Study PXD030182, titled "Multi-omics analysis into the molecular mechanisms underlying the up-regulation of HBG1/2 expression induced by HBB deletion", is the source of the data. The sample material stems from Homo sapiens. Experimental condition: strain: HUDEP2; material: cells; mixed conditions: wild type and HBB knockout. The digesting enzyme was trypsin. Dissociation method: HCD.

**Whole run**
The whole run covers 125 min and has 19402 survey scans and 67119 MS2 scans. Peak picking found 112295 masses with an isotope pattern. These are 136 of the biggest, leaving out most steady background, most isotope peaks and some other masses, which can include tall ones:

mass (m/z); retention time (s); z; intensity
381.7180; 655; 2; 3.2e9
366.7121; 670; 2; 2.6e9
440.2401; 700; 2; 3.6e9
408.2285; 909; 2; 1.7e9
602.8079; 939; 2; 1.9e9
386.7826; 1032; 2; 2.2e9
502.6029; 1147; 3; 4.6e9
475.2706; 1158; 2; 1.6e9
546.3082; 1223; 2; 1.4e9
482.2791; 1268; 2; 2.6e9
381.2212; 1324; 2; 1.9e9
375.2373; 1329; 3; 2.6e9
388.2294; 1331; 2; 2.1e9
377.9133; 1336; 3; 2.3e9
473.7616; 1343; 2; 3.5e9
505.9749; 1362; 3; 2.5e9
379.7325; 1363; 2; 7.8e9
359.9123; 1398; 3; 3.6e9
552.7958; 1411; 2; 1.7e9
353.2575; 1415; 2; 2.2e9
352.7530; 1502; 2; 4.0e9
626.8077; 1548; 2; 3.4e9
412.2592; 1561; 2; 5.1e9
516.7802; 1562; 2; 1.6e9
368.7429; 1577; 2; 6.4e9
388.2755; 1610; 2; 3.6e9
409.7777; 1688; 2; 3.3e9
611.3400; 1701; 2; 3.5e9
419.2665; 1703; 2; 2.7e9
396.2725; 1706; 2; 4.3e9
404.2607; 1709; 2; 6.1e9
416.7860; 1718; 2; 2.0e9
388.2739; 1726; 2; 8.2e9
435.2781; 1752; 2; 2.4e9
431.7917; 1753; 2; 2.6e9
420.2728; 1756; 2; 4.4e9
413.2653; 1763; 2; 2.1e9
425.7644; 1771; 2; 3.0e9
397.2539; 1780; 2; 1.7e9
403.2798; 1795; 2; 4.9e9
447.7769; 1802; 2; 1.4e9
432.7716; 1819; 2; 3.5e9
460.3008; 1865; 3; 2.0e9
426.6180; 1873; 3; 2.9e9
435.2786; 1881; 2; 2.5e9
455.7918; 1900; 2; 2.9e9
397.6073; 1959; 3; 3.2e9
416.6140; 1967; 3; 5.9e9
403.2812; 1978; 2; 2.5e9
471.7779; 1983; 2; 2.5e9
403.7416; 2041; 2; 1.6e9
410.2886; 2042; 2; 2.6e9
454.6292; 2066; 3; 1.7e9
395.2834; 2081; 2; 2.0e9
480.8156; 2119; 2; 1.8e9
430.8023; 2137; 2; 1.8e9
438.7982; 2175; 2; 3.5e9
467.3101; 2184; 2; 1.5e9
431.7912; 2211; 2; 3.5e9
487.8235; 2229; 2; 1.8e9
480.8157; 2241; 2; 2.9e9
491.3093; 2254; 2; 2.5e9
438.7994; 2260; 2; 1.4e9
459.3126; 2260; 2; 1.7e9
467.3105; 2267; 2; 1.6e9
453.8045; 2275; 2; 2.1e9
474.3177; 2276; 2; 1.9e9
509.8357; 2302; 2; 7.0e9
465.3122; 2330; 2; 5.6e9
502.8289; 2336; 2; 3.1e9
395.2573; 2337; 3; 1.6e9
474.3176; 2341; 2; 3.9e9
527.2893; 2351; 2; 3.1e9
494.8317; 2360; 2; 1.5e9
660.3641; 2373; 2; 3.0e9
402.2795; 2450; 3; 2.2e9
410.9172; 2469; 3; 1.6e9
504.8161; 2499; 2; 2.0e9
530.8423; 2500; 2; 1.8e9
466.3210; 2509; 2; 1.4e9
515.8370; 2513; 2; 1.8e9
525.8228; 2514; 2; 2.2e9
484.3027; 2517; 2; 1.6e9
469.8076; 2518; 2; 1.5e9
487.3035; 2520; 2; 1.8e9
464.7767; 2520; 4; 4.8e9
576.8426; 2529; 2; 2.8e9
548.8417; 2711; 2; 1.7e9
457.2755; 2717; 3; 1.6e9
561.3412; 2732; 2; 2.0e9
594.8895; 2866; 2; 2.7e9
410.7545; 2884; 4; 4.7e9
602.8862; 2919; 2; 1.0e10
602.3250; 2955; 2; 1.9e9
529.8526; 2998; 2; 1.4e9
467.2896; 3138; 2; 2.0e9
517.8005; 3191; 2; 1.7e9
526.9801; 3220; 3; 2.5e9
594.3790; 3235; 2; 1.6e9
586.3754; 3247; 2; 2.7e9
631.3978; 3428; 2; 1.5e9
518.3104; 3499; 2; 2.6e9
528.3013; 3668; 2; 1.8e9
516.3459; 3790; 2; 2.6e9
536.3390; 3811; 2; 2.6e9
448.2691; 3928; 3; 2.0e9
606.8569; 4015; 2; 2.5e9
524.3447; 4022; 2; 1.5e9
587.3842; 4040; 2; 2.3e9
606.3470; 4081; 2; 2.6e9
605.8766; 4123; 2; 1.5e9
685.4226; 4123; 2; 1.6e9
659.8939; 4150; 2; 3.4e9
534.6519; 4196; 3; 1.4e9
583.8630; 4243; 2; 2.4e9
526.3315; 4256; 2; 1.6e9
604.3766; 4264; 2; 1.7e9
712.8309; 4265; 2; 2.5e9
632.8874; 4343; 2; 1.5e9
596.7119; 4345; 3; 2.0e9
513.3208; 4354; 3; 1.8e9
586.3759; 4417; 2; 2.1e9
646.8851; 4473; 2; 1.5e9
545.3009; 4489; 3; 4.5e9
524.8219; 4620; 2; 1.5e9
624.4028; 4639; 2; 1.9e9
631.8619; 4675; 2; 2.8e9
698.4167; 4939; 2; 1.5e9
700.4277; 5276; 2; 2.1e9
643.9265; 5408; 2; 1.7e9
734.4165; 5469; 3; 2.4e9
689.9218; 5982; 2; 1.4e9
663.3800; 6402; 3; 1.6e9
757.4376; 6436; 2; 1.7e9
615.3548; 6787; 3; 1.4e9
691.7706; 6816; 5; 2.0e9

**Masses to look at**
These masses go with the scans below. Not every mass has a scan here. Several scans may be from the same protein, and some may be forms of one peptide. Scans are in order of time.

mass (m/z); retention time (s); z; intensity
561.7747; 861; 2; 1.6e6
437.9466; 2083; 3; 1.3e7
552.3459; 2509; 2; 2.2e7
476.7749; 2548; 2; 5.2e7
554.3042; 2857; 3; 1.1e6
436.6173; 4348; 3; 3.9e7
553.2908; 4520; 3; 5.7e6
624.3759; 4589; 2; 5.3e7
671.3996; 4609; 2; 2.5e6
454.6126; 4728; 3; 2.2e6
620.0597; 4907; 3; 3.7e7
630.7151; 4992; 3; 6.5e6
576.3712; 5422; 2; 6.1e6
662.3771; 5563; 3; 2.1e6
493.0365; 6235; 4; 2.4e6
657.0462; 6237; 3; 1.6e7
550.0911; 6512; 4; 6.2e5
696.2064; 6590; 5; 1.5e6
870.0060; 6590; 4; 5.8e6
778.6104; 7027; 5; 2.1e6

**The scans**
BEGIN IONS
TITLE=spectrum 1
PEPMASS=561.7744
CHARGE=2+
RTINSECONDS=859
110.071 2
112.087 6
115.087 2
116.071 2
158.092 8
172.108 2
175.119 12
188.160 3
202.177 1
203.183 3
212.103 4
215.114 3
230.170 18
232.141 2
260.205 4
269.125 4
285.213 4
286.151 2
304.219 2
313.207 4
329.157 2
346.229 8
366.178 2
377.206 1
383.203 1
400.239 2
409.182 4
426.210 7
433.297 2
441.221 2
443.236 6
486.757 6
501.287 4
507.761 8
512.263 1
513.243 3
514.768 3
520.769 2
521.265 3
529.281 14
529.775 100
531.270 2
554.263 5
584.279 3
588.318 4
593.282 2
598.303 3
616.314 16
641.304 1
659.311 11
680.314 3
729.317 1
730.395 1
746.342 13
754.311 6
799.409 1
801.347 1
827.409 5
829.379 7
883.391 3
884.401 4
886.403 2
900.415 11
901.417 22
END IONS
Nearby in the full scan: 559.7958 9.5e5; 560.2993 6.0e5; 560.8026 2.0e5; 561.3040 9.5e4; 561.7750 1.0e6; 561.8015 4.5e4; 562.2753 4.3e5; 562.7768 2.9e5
Candidate: (+229.16)-M(+15.99)SESPNGR (99%)
From: Lipid droplet-associated hydrolase (LDAH, Q9H6V9)
Ion assignments: parent-CH4SO++ at 529.775, whole tag at 230.170, b4-CH4SO+ at 616.314, b3-CH4SO+ at 529.281, y7+ at 746.342, y1+ at 175.119, y6+ at 659.311, y1-NH3+ at 158.092, y4-NH3+ at 426.210, y4+ at 443.236, immonium R-NH3 at 112.087, b6-CH4SO+ at 827.409, y5-NH3+ at 513.243, b4+ at 680.314, y2-NH3+ at 215.114, y3-NH3+ at 329.157, y2+ at 232.141, b2-CH4SO+ at 400.239, b3+ at 593.282, y7-NH3+ at 729.317, y6-H2O+ at 641.304, y5-H2O+ at 512.263, b1+ at 377.206

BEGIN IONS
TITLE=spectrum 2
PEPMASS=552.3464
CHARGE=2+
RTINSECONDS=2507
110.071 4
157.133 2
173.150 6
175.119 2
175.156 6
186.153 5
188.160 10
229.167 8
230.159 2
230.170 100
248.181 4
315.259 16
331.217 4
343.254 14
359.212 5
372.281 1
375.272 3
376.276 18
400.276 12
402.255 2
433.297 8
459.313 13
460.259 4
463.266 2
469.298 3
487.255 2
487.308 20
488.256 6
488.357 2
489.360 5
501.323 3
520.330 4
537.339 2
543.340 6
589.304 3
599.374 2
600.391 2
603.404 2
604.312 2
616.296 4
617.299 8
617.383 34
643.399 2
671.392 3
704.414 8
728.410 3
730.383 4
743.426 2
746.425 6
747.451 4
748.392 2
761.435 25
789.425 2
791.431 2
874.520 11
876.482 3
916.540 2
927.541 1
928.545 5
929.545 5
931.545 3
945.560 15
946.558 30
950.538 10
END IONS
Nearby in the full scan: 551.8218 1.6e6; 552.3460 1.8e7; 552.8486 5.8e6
Candidate: (+229.16)-LGSPSGK(+229.16) (99%)
From: Neuroblast differentiation-associated protein AHNAK (AHNAK, Q09666)
Ion assignments: whole tag at 230.170, y4+ at 617.383, y6+ at 761.435, b3+ at 487.308, y1+ at 376.276, a1+ at 315.259, b1+ at 343.254, a3+ at 459.313, b2+ at 400.276, y2+ at 433.297, y5+ at 704.414, parent-H2O++ at 543.340, y3+ at 520.330, b3-H2O+ at 469.298, b5+ at 671.392, b6+ at 728.410, y6-H2O+ at 743.426, y4-H2O+ at 599.374, a5+ at 643.399, a2+ at 372.281

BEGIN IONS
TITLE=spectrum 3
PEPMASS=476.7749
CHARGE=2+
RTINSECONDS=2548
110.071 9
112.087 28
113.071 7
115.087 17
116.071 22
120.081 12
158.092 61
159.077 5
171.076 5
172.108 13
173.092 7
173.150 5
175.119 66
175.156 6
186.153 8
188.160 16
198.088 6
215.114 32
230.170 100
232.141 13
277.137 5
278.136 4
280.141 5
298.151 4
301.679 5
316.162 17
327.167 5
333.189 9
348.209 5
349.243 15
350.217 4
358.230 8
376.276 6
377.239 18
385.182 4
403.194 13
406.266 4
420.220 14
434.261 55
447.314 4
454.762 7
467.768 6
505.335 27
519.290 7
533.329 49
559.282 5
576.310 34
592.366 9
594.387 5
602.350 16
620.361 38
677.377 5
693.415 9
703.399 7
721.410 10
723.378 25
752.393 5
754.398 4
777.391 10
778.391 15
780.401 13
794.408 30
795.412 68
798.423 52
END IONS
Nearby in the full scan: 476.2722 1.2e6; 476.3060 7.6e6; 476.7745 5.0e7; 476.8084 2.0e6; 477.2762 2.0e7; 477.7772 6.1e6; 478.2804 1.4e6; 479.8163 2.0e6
Candidate: (+229.16)-FGVSTGR (99%)
From: Neuroblast differentiation-associated protein AHNAK (AHNAK, Q09666)
Ion assignments: whole tag at 230.170, y1+ at 175.119, y1-NH3+ at 158.092, b2+ at 434.261, b3+ at 533.329, b4+ at 620.361, y6+ at 576.310, y2-NH3+ at 215.114, immonium R-NH3 at 112.087, a3+ at 505.335, b1+ at 377.239, y3-NH3+ at 316.162, b4-H2O+ at 602.350, a1+ at 349.243, y4+ at 420.220, y4-NH3+ at 403.194, y2+ at 232.141, immonium F at 120.081, b5+ at 721.410, a5+ at 693.415, a4+ at 592.366, y3+ at 333.189, b5-H2O+ at 703.399, y5+ at 519.290, parent-H2O++ at 467.768, y6-NH3+ at 559.282, int(TG) at 159.077, a2+ at 406.266

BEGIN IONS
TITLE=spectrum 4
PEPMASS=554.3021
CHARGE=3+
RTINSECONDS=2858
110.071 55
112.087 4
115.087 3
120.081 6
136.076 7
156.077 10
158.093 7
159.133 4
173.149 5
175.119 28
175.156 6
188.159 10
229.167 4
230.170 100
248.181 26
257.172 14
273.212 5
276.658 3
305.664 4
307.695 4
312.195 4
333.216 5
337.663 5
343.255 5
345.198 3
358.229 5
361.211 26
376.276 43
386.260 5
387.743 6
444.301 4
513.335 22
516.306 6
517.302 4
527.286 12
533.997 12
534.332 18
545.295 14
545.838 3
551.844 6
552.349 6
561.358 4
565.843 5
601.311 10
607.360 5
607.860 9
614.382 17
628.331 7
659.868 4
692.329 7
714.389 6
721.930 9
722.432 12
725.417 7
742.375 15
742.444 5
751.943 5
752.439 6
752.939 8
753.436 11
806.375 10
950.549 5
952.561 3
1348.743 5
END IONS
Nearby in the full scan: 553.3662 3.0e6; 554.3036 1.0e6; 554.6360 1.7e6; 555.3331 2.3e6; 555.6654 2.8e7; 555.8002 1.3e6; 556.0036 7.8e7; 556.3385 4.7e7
Candidate: (+229.16)-MPSM(+15.99)NIQTHK(+229.16) (99%)
From: Neuroblast differentiation-associated protein AHNAK (AHNAK, Q09666)
Ion assignments: whole tag at 230.170, immonium H at 110.071, y1+ at 376.276, b1+ at 361.211, y2+ at 513.335, y3+ at 614.382, b5-CH4SO+ at 742.375, b3+ at 545.295, y2++ at 257.172, b3-H2O+ at 527.286, b5+ at 806.375, y4-NH3+ at 725.417, b4-CH4SO+ at 628.331, b4+ at 692.329, a1+ at 333.216, y4+ at 742.444, y3++ at 307.695, a3+ at 517.302

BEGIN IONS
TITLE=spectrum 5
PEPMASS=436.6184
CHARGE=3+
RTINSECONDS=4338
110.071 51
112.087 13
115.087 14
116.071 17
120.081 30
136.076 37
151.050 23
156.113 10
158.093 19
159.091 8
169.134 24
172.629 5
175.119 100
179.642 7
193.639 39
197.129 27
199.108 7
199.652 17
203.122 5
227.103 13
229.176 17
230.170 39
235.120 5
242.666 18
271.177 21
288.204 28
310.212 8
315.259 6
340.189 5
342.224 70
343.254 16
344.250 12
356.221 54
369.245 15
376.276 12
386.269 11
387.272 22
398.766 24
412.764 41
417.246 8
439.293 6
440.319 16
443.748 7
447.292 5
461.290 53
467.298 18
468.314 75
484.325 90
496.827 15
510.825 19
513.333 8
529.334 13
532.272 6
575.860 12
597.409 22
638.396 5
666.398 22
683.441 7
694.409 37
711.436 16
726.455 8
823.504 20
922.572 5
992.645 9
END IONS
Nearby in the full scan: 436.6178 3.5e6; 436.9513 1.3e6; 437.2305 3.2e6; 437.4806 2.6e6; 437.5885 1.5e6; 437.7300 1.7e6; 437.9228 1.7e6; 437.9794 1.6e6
Candidate: (+229.16)-RVPELPVIR (99%)
From: Lipid droplet-associated hydrolase (LDAH, Q9H6V9)
Ion assignments: y1+ at 175.119, y4+ at 484.325, b2-NH3+ at 468.314, b4++ at 356.221, b6++ at 461.290, b5++ at 412.764, whole tag at 230.170, b1++ at 193.639, b4-NH3+ at 694.409, y2+ at 288.204, int(VP) at 197.129, int(VP-CO) at 169.134, y5+ at 597.409, y3+ at 387.272, y2-NH3+ at 271.177, y7+ at 823.504, y1-NH3+ at 158.093, b7++ at 510.825, y4++ at 242.666, y4-NH3+ at 467.298, b4+ at 711.436, int(PE) at 227.103, immonium R-NH3 at 112.087, b1+ at 386.269, y6+ at 726.455, int(LPV) at 310.212, a4+ at 683.441, int(PE-CO) at 199.108, y8+ at 922.572, int(PEL) at 340.189

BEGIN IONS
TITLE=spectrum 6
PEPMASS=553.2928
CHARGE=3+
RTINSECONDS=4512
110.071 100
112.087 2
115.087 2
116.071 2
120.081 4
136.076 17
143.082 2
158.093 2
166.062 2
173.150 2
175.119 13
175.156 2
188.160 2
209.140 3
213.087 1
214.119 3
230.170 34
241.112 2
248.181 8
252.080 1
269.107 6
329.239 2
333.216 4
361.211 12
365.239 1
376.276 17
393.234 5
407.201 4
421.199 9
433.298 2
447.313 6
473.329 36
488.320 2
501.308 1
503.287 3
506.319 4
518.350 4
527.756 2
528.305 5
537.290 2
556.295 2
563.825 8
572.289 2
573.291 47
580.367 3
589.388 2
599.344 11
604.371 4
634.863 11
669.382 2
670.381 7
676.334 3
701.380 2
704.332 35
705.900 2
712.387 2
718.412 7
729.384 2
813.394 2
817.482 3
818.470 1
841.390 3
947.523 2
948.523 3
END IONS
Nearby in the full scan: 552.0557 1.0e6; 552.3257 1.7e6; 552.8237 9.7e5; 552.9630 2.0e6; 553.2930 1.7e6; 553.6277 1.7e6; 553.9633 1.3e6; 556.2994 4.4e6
Candidate: (+229.16)-MPDMHVNMPK(+229.16) (99%)
From: Neuroblast differentiation-associated protein AHNAK (AHNAK, Q09666)
Ion assignments: immonium H at 110.071, b3+ at 573.291, y2+ at 473.329, b4+ at 704.332, whole tag at 230.170, y1+ at 376.276, b1+ at 361.211, b5++ at 421.199, y4+ at 718.412, int(MH) at 269.107, y3+ at 604.371, a1+ at 333.216, a4+ at 676.334, b5+ at 841.390, y5+ at 817.482, int(VN) at 214.119, b7++ at 527.756, int(MH-CO) at 241.112, y4-NH3+ at 701.380, a5+ at 813.394, int(PD) at 213.087

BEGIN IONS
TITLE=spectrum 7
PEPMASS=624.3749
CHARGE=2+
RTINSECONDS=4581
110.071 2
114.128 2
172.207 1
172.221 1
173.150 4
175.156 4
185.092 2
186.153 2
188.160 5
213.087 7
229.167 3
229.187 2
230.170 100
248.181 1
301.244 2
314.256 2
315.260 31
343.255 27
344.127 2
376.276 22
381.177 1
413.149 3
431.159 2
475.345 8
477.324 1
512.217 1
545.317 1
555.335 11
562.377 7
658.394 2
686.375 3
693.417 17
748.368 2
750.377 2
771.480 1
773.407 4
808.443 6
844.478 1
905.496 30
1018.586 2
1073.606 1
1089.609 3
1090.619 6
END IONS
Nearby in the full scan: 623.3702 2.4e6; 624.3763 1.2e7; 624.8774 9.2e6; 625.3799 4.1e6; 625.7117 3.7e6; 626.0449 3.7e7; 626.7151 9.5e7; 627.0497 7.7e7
Candidate: (+229.16)-LPDMSVK(+229.16) (99%)
From: Neuroblast differentiation-associated protein AHNAK (AHNAK, Q09666)
Ion assignments: whole tag at 230.170, a1+ at 315.260, y6+ at 905.496, b1+ at 343.255, y1+ at 376.276, y4+ at 693.417, b3+ at 555.335, y2+ at 475.345, y3+ at 562.377, int(PD) at 213.087, y5+ at 808.443, b5+ at 773.407, b4+ at 686.375, int(PDM) at 344.127, int(PD-CO) at 185.092, int(PDMS) at 431.159

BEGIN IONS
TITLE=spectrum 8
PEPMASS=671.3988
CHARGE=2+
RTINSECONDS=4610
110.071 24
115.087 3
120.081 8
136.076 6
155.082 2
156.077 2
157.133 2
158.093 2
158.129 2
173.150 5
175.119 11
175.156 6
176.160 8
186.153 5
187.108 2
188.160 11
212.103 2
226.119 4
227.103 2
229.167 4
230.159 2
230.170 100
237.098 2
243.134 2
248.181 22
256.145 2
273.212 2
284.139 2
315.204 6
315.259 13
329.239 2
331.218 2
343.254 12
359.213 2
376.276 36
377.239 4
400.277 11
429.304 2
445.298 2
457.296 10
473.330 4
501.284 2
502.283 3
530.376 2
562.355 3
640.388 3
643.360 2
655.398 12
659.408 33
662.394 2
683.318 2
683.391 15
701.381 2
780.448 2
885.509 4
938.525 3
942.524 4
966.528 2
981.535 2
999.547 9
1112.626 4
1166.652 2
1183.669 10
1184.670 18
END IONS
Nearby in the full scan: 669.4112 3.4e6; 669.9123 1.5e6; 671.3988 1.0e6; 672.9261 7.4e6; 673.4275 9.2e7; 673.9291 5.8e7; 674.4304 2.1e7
Candidate: (+229.16)-LGGPEPWK(+229.16) (99%)
From: Chloride channel protein 2 (CLCN2, P51788)
Ion assignments: whole tag at 230.170, y1+ at 376.276, y3+ at 659.408, b5+ at 683.391, a1+ at 315.259, b1+ at 343.254, a5+ at 655.398, b2+ at 400.277, b3+ at 457.296, y7+ at 999.547, y5+ at 885.509, y6+ at 942.524, a7+ at 938.525, y2+ at 562.355, b7+ at 966.528, a3+ at 429.304, parent-H2O++ at 662.394, b6+ at 780.448, y7-H2O+ at 981.535, int(GGP) at 212.103

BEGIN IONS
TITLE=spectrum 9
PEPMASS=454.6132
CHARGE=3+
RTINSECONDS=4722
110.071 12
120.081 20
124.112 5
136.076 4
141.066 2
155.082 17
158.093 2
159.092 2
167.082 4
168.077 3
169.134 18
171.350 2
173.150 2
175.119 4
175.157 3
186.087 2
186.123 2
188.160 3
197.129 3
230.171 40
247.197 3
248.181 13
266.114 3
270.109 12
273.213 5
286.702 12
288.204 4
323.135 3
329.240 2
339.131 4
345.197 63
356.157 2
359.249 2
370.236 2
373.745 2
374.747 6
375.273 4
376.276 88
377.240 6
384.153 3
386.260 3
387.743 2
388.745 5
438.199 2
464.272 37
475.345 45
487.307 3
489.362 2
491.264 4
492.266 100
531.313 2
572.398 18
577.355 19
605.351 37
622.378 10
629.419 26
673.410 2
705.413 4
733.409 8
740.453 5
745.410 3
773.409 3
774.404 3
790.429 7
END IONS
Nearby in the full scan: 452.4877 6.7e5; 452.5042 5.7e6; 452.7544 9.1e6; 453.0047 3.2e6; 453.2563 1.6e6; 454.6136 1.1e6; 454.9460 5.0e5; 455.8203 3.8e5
Candidate: (+229.16)-DFLQGPVK(+229.16) (99%)
From: tRNA (guanine(37)-N(1))-methyltransferase (TRMT5, Q32P41)
Ion assignments: b2+ at 492.266, y1+ at 376.276, b1+ at 345.197, y2+ at 475.345, whole tag at 230.171, b3+ at 605.351, a2+ at 464.272, y4+ at 629.419, immonium F at 120.081, a3+ at 577.355, int(PV-CO) at 169.134, y3+ at 572.398, int(GP) at 155.082, y3++ at 286.702, b4+ at 733.409, b5+ at 790.429, y5-NH3+ at 740.453, a4+ at 705.413, b5-NH3+ at 773.409, int(PV) at 197.129, y1-NH3+ at 359.249, int(QG-CO) at 158.093, int(QG) at 186.087

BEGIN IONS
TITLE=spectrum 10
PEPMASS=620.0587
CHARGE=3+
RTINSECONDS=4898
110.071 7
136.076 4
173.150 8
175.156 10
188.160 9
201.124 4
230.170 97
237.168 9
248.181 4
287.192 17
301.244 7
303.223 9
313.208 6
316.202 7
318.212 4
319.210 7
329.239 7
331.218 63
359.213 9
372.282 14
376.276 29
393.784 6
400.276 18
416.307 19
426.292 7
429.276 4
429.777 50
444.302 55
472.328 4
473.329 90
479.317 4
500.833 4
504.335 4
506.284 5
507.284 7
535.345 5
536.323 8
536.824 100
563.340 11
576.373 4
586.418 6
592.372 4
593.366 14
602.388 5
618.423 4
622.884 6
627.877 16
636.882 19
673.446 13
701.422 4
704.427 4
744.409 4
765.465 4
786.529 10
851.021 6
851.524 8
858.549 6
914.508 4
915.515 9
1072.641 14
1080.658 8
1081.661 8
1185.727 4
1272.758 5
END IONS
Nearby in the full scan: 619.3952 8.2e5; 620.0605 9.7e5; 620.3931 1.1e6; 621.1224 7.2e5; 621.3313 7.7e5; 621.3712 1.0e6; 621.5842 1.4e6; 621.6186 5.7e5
Candidate: (+229.16)-VK(+229.16)GDVDISLPK(+229.16) (99%)
From: Neuroblast differentiation-associated protein AHNAK (AHNAK, Q09666)
Ion assignments: b6++ at 536.824, whole tag at 230.170, y2+ at 473.329, b4++ at 429.777, y1+ at 376.276, b8++ at 636.882, b8-H2O++ at 627.877, b6+ at 1072.641, b7++ at 593.366, y4+ at 673.446, y5+ at 786.529, y2++ at 237.168, b1+ at 329.239, a1+ at 301.244, b4+ at 858.549, y3+ at 586.418, b8+ at 1272.758, b7+ at 1185.727, y10++ at 765.465, int(IS) at 201.124

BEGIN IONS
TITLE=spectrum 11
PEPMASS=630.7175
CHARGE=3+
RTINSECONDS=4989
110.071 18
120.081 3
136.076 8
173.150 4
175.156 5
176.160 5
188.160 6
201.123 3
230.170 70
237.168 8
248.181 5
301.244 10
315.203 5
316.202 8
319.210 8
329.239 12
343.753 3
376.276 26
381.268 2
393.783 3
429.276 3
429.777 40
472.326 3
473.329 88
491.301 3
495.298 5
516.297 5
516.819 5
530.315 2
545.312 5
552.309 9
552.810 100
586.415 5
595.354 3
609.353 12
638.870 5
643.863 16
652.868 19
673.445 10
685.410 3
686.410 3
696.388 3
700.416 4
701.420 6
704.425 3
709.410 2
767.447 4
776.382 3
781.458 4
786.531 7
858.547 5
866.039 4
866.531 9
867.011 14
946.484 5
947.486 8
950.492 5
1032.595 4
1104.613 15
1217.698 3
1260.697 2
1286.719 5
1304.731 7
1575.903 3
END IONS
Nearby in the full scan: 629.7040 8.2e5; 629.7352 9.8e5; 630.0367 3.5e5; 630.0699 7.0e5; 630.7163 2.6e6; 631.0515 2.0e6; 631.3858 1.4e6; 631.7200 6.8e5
Candidate: (+229.16)-VK(+229.16)GDMDISLPK(+229.16) (99%)
From: Neuroblast differentiation-associated protein AHNAK (AHNAK, Q09666)
Ion assignments: b6++ at 552.810, y2+ at 473.329, whole tag at 230.170, b4++ at 429.777, y1+ at 376.276, b8++ at 652.868, b8-H2O++ at 643.863, b6+ at 1104.613, b7++ at 609.353, b1+ at 329.239, y4+ at 673.445, a1+ at 301.244, y2++ at 237.168, y5+ at 786.531, b8+ at 1304.731, y3+ at 586.415, b4+ at 858.547, b8-H2O+ at 1286.719, b5++ at 495.298, y10++ at 781.458, y7+ at 1032.595, b7+ at 1217.698, int(IS) at 201.123, b2++ at 343.753, int(K(+229.16)GD) at 530.315, b9++ at 709.410

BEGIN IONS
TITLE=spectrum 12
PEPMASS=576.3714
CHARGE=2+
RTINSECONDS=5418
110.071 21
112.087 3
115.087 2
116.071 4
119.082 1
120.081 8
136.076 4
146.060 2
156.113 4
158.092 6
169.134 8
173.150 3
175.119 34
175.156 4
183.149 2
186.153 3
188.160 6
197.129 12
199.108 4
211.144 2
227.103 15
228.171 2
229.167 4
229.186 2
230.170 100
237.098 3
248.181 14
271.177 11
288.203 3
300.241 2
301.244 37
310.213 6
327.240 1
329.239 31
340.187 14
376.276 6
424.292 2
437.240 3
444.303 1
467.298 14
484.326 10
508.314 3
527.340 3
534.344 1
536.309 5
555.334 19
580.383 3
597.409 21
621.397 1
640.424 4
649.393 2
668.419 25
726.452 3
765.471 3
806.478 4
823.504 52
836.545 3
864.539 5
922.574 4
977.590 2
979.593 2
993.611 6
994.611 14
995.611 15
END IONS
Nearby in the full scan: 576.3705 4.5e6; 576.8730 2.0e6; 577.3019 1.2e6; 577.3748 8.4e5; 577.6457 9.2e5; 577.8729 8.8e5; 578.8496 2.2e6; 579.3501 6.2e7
Relative to scan 5, the neutral mass is about 156.11 Da lighter. Shared peaks include scan 5's y1+, y2+, y4+, y5+, y6+ and y7+. Shifted by that mass: scan 5's b4+ to 555.334 (b3+ here).
Candidate: (+229.16)-VPELPVIR (99%)
From: Lipid droplet-associated hydrolase (LDAH, Q9H6V9)
Ion assignments: whole tag at 230.170, y7+ at 823.504, a1+ at 301.244, y1+ at 175.119, b1+ at 329.239, b4+ at 668.419, y5+ at 597.409, b3+ at 555.334, int(PE) at 227.103, y4-NH3+ at 467.298, int(PEL) at 340.187, int(PV) at 197.129, y2-NH3+ at 271.177, y4+ at 484.326, int(PV-CO) at 169.134, int(LPV) at 310.213, y1-NH3+ at 158.092, b6+ at 864.539, int(PELPV) at 536.309, int(PE-CO) at 199.108, a4+ at 640.424, y7-NH3+ at 806.478, a6+ at 836.545, y2+ at 288.203, y6+ at 726.452, y5-NH3+ at 580.383, b5+ at 765.471, immonium R-NH3 at 112.087, int(PELP) at 437.240, a3+ at 527.340, int(PELPVI) at 649.393, int(LP) at 211.144, int(LP-CO) at 183.149

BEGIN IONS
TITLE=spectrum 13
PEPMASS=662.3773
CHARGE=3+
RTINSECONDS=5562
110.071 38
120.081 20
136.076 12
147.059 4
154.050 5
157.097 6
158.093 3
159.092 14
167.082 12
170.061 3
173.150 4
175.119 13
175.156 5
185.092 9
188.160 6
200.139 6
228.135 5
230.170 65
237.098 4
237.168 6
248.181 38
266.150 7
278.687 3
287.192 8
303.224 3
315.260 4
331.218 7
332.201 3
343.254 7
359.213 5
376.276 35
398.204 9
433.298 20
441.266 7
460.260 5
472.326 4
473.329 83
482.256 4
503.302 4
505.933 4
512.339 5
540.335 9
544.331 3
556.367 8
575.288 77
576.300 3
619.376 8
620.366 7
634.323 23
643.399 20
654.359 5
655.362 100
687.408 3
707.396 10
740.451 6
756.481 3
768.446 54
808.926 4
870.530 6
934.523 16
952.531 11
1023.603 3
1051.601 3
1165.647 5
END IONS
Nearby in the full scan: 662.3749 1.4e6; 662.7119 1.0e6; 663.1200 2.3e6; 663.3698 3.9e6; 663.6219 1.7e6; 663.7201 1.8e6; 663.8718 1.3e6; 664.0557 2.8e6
Candidate: (+229.16)-GPGVDLPSVNLSM(+15.99)PK(+229.16) (99%)
From: Neuroblast differentiation-associated protein AHNAK (AHNAK, Q09666)
Ion assignments: b5+ at 655.362, y2+ at 473.329, whole tag at 230.170, b6+ at 768.446, y1+ at 376.276, y4-CH4SO+ at 643.399, y6+ at 934.523, b8+ at 952.531, y4+ at 707.396, int(PSVN) at 398.204, b4+ at 540.335, b1+ at 287.192, y3-CH4SO+ at 556.367, y3+ at 620.366, b3+ at 441.266, a6+ at 740.451, y2++ at 237.168, y6-CH4SO+ at 870.530, b10+ at 1165.647, a4+ at 512.339, a9+ at 1023.603, b9+ at 1051.601, y5-CH4SO+ at 756.481

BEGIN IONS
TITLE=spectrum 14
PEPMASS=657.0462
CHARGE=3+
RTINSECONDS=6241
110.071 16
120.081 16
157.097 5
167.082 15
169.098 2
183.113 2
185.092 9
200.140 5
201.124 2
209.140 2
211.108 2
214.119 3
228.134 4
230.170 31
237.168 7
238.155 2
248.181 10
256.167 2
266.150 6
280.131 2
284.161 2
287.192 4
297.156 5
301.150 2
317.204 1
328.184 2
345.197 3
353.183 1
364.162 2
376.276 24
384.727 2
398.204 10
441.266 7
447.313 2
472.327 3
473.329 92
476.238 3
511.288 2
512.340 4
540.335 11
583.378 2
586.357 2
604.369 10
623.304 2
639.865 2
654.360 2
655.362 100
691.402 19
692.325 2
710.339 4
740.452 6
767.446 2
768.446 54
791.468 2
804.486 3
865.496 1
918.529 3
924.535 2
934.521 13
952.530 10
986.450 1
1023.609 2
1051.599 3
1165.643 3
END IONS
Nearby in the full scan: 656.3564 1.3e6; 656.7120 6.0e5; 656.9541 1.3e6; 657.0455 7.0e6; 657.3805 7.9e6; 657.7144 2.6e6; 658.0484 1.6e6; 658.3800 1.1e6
Against scan 13, this peptide measures about 15.99 Da lighter. Recurring here: scan 13's b5+, b6+, b8+, b9+, b10+, y1+, y2+ and y2++. Moved by the same mass: scan 13's y3+ to 604.369, y4+ to 691.402, y6+ to 918.529.
Candidate: (+229.16)-GPGVDLPSVNLSMPK(+229.16) (99%)
From: Neuroblast differentiation-associated protein AHNAK (AHNAK, Q09666)
Ion assignments: b5+ at 655.362, y2+ at 473.329, b6+ at 768.446, whole tag at 230.170, y1+ at 376.276, y4+ at 691.402, int(PS-H2O) at 167.082, b8-H2O+ at 934.521, b4+ at 540.335, int(PSVN) at 398.204, b8+ at 952.530, y3+ at 604.369, int(PS) at 185.092, y2++ at 237.168, b3+ at 441.266, a6+ at 740.452, int(PSV-H2O) at 266.150, int(GV) at 157.097, int(NL-CO) at 200.140, int(NL) at 228.134, a4+ at 512.340, b1+ at 287.192, y5+ at 804.486, b10+ at 1165.643, y6+ at 918.529, int(VN) at 214.119, b9+ at 1051.599, a8+ at 924.535, a9+ at 1023.609, int(VDL) at 328.184, int(PSV) at 284.161, int(PSVNL) at 511.288, int(SVN) at 301.150, int(LS-H2O) at 183.113, y3-H2O+ at 586.357, int(LS) at 201.124, b7+ at 865.496

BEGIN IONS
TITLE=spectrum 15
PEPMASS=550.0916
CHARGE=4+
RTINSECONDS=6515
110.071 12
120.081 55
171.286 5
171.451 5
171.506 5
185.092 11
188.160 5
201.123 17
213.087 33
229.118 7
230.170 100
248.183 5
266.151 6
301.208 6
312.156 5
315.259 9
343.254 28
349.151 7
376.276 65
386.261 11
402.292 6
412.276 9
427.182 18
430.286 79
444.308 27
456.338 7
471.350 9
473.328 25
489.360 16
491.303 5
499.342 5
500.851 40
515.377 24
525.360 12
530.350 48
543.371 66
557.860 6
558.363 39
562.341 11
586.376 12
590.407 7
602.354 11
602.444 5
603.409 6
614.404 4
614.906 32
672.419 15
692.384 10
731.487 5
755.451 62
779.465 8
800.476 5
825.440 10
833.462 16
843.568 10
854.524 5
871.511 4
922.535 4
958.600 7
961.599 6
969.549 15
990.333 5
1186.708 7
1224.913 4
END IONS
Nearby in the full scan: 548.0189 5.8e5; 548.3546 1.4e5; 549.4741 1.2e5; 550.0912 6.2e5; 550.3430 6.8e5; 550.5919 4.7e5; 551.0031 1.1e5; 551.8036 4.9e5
Candidate: (+229.16)-ISIPDVDLDLK(+229.16)GPK(+229.16) (99%)
From: Neuroblast differentiation-associated protein AHNAK (AHNAK, Q09666)
Ion assignments: whole tag at 230.170, b2+ at 430.286, b3+ at 543.371, y1+ at 376.276, b5+ at 755.451, y3+ at 530.350, y5++ at 500.851, y6++ at 558.363, int(PD) at 213.087, y7++ at 614.906, b1+ at 343.254, y4++ at 444.308, y2+ at 473.328, a3+ at 515.377, int(PDVD) at 427.182, int(SI) at 201.123, y8++ at 672.419, b7+ at 969.549, b3-H2O+ at 525.360, int(DLK(+229.16)) at 586.376, int(PD-CO) at 185.092, b2-H2O+ at 412.276, a1+ at 315.259, int(LK(+229.16)) at 471.350, y10++ at 779.465, int(DL) at 229.118, a2+ at 402.292, b6+ at 854.524, int(PDV) at 312.156

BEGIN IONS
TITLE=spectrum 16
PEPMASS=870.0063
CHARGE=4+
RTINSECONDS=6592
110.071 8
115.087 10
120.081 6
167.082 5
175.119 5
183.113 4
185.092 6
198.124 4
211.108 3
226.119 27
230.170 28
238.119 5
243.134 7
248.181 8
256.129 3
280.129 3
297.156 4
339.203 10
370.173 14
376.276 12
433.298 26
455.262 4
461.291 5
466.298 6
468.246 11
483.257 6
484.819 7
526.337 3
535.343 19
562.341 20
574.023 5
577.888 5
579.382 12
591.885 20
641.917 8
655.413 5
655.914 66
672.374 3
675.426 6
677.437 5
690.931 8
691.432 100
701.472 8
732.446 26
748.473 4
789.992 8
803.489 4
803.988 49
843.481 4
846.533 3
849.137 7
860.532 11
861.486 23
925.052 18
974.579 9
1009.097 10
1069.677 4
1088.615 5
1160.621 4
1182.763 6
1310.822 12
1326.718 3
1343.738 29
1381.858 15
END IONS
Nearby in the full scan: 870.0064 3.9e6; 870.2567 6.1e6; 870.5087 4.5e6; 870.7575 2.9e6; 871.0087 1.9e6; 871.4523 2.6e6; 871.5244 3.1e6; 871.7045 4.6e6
Candidate: (+229.16)-GGK(+229.16)PGLTIQAPQLEVSVPSANIEGLEGK(+229.16) (99%)
From: Neuroblast differentiation-associated protein AHNAK (AHNAK, Q09666)
Ion assignments: b10++ at 691.432, b9++ at 655.914, b12++ at 803.988, y11+ at 1343.738, whole tag at 230.170, int(PQ) at 226.119, y2+ at 433.298, y5+ at 732.446, y6+ at 861.486, y3+ at 562.341, b8++ at 591.885, b7++ at 535.343, b14++ at 925.052, b10+ at 1381.858, int(PSAN) at 370.173, y1+ at 376.276, b9+ at 1310.822, b13++ at 860.532, int(PQLE) at 468.246, b16-H2O++ at 1009.097, int(PQL) at 339.203, y7+ at 974.579, b3+ at 701.472, int(LE) at 243.134, b6++ at 484.819, b8+ at 1182.763, int(PSANI) at 483.257, int(PS) at 185.092, y4+ at 675.426, y8+ at 1088.615, int(PSA-H2O) at 238.119, int(PS-H2O) at 167.082, int(PQ-CO) at 198.124, y6-H2O+ at 843.481, b7+ at 1069.677, int(QAP) at 297.156, int(PSA) at 256.129, b7-H2O++ at 526.337, y11-NH3+ at 1326.718, y11++ at 672.374

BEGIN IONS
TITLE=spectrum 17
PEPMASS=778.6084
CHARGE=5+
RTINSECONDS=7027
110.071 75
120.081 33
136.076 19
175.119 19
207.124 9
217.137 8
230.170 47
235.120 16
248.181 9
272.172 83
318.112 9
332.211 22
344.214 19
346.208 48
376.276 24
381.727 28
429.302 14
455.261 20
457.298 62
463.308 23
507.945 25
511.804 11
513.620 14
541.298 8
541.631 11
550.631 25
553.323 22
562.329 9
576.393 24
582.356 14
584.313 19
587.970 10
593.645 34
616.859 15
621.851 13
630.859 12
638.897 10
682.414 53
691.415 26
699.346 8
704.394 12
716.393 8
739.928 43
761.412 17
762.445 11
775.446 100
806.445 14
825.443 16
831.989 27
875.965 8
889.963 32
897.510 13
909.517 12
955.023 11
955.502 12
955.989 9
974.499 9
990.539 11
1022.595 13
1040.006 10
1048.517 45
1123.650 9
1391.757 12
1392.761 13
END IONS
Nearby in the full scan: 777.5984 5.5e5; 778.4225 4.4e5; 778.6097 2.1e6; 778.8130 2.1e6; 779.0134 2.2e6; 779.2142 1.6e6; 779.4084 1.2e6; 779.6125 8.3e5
Candidate: (+229.16)-NIPHAFITHFNQEMADMIADSLK(+229.16)DDLSK(+229.16) (99%)
From: Lipid droplet-associated hydrolase (LDAH, Q9H6V9)
Ion assignments: y10++ at 775.446, immonium H at 110.071, b2+ at 457.298, y8++ at 682.414, b4++ at 346.208, whole tag at 230.170, b16++ at 1048.517, y9++ at 739.928, b13+++ at 593.645, immonium F at 120.081, b13++ at 889.963, b5++ at 381.727, y11++ at 831.989, b4+ at 691.415, b12+++ at 550.631, b11+++ at 507.945, y3+ at 576.393, y1+ at 376.276, y2+ at 463.308, b8-H2O++ at 553.323, b6++ at 455.261, b1+ at 344.214, b11++ at 761.412, b12++ at 825.443, int(PH) at 235.120, a2+ at 429.302, y5+ at 806.445, y6++ at 582.356, b9-H2O++ at 621.851, b7+ at 1022.595, y12++ at 897.510, b10++ at 704.394, b9++ at 630.859, b6+ at 909.517, y14++ at 990.539, y13++ at 955.023, b7++ at 511.804, b5+ at 762.445, y7++ at 638.897, b16-NH3++ at 1040.006, b8+ at 1123.650, int(MAD) at 318.112, b8++ at 562.329, int(PH-CO) at 207.124, b16+++ at 699.346

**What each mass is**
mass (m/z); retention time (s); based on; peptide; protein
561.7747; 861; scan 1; (+229.16)-M(+15.99)SESPNGR; LDAH
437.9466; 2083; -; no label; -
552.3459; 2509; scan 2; (+229.16)-LGSPSGK(+229.16); AHNAK
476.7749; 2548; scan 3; (+229.16)-FGVSTGR; AHNAK
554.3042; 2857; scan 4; (+229.16)-MPSM(+15.99)NIQTHK(+229.16); AHNAK
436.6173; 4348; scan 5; (+229.16)-RVPELPVIR; LDAH
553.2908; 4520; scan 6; (+229.16)-MPDMHVNMPK(+229.16); AHNAK
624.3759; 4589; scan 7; (+229.16)-LPDMSVK(+229.16); AHNAK
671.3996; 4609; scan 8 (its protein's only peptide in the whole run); (+229.16)-LGGPEPWK(+229.16); CLCN2 (rests on one peptide)
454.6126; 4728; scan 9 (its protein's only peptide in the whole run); (+229.16)-DFLQGPVK(+229.16); TRMT5 (rests on one peptide)
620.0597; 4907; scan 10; (+229.16)-VK(+229.16)GDVDISLPK(+229.16); AHNAK
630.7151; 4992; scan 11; (+229.16)-VK(+229.16)GDMDISLPK(+229.16); AHNAK
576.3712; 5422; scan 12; (+229.16)-VPELPVIR; LDAH
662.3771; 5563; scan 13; (+229.16)-GPGVDLPSVNLSM(+15.99)PK(+229.16); AHNAK
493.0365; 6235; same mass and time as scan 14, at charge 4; (+229.16)-GPGVDLPSVNLSMPK(+229.16); AHNAK
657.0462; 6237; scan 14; (+229.16)-GPGVDLPSVNLSMPK(+229.16); AHNAK
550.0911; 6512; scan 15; (+229.16)-ISIPDVDLDLK(+229.16)GPK(+229.16); AHNAK
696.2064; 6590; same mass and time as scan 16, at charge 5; (+229.16)-GGK(+229.16)PGLTIQAPQLEVSVPSANIEGLEGK(+229.16); AHNAK
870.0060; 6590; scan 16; (+229.16)-GGK(+229.16)PGLTIQAPQLEVSVPSANIEGLEGK(+229.16); AHNAK
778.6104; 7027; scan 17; (+229.16)-NIPHAFITHFNQEMADMIADSLK(+229.16)DDLSK(+229.16); LDAH

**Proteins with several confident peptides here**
- Scans 1, 5, 12 and 17: 4 peptides of Lipid droplet-associated hydrolase (LDAH, Q9H6V9). These scans cover residues 151-159, 170-177 and 297-324 of its 325 residues.
- Scans 2, 3, 4, 6, 7, 10, 11, 13, 14, 15 and 16: 10 peptides of Neuroblast differentiation-associated protein AHNAK (AHNAK, Q09666). These scans cover residues 314-320, 342-369, 557-563, 687-693, 1569-1578, 2977-2987, 3283-3292, 4607-4617, 4849-4862 and 5282-5296 of its 5890 residues.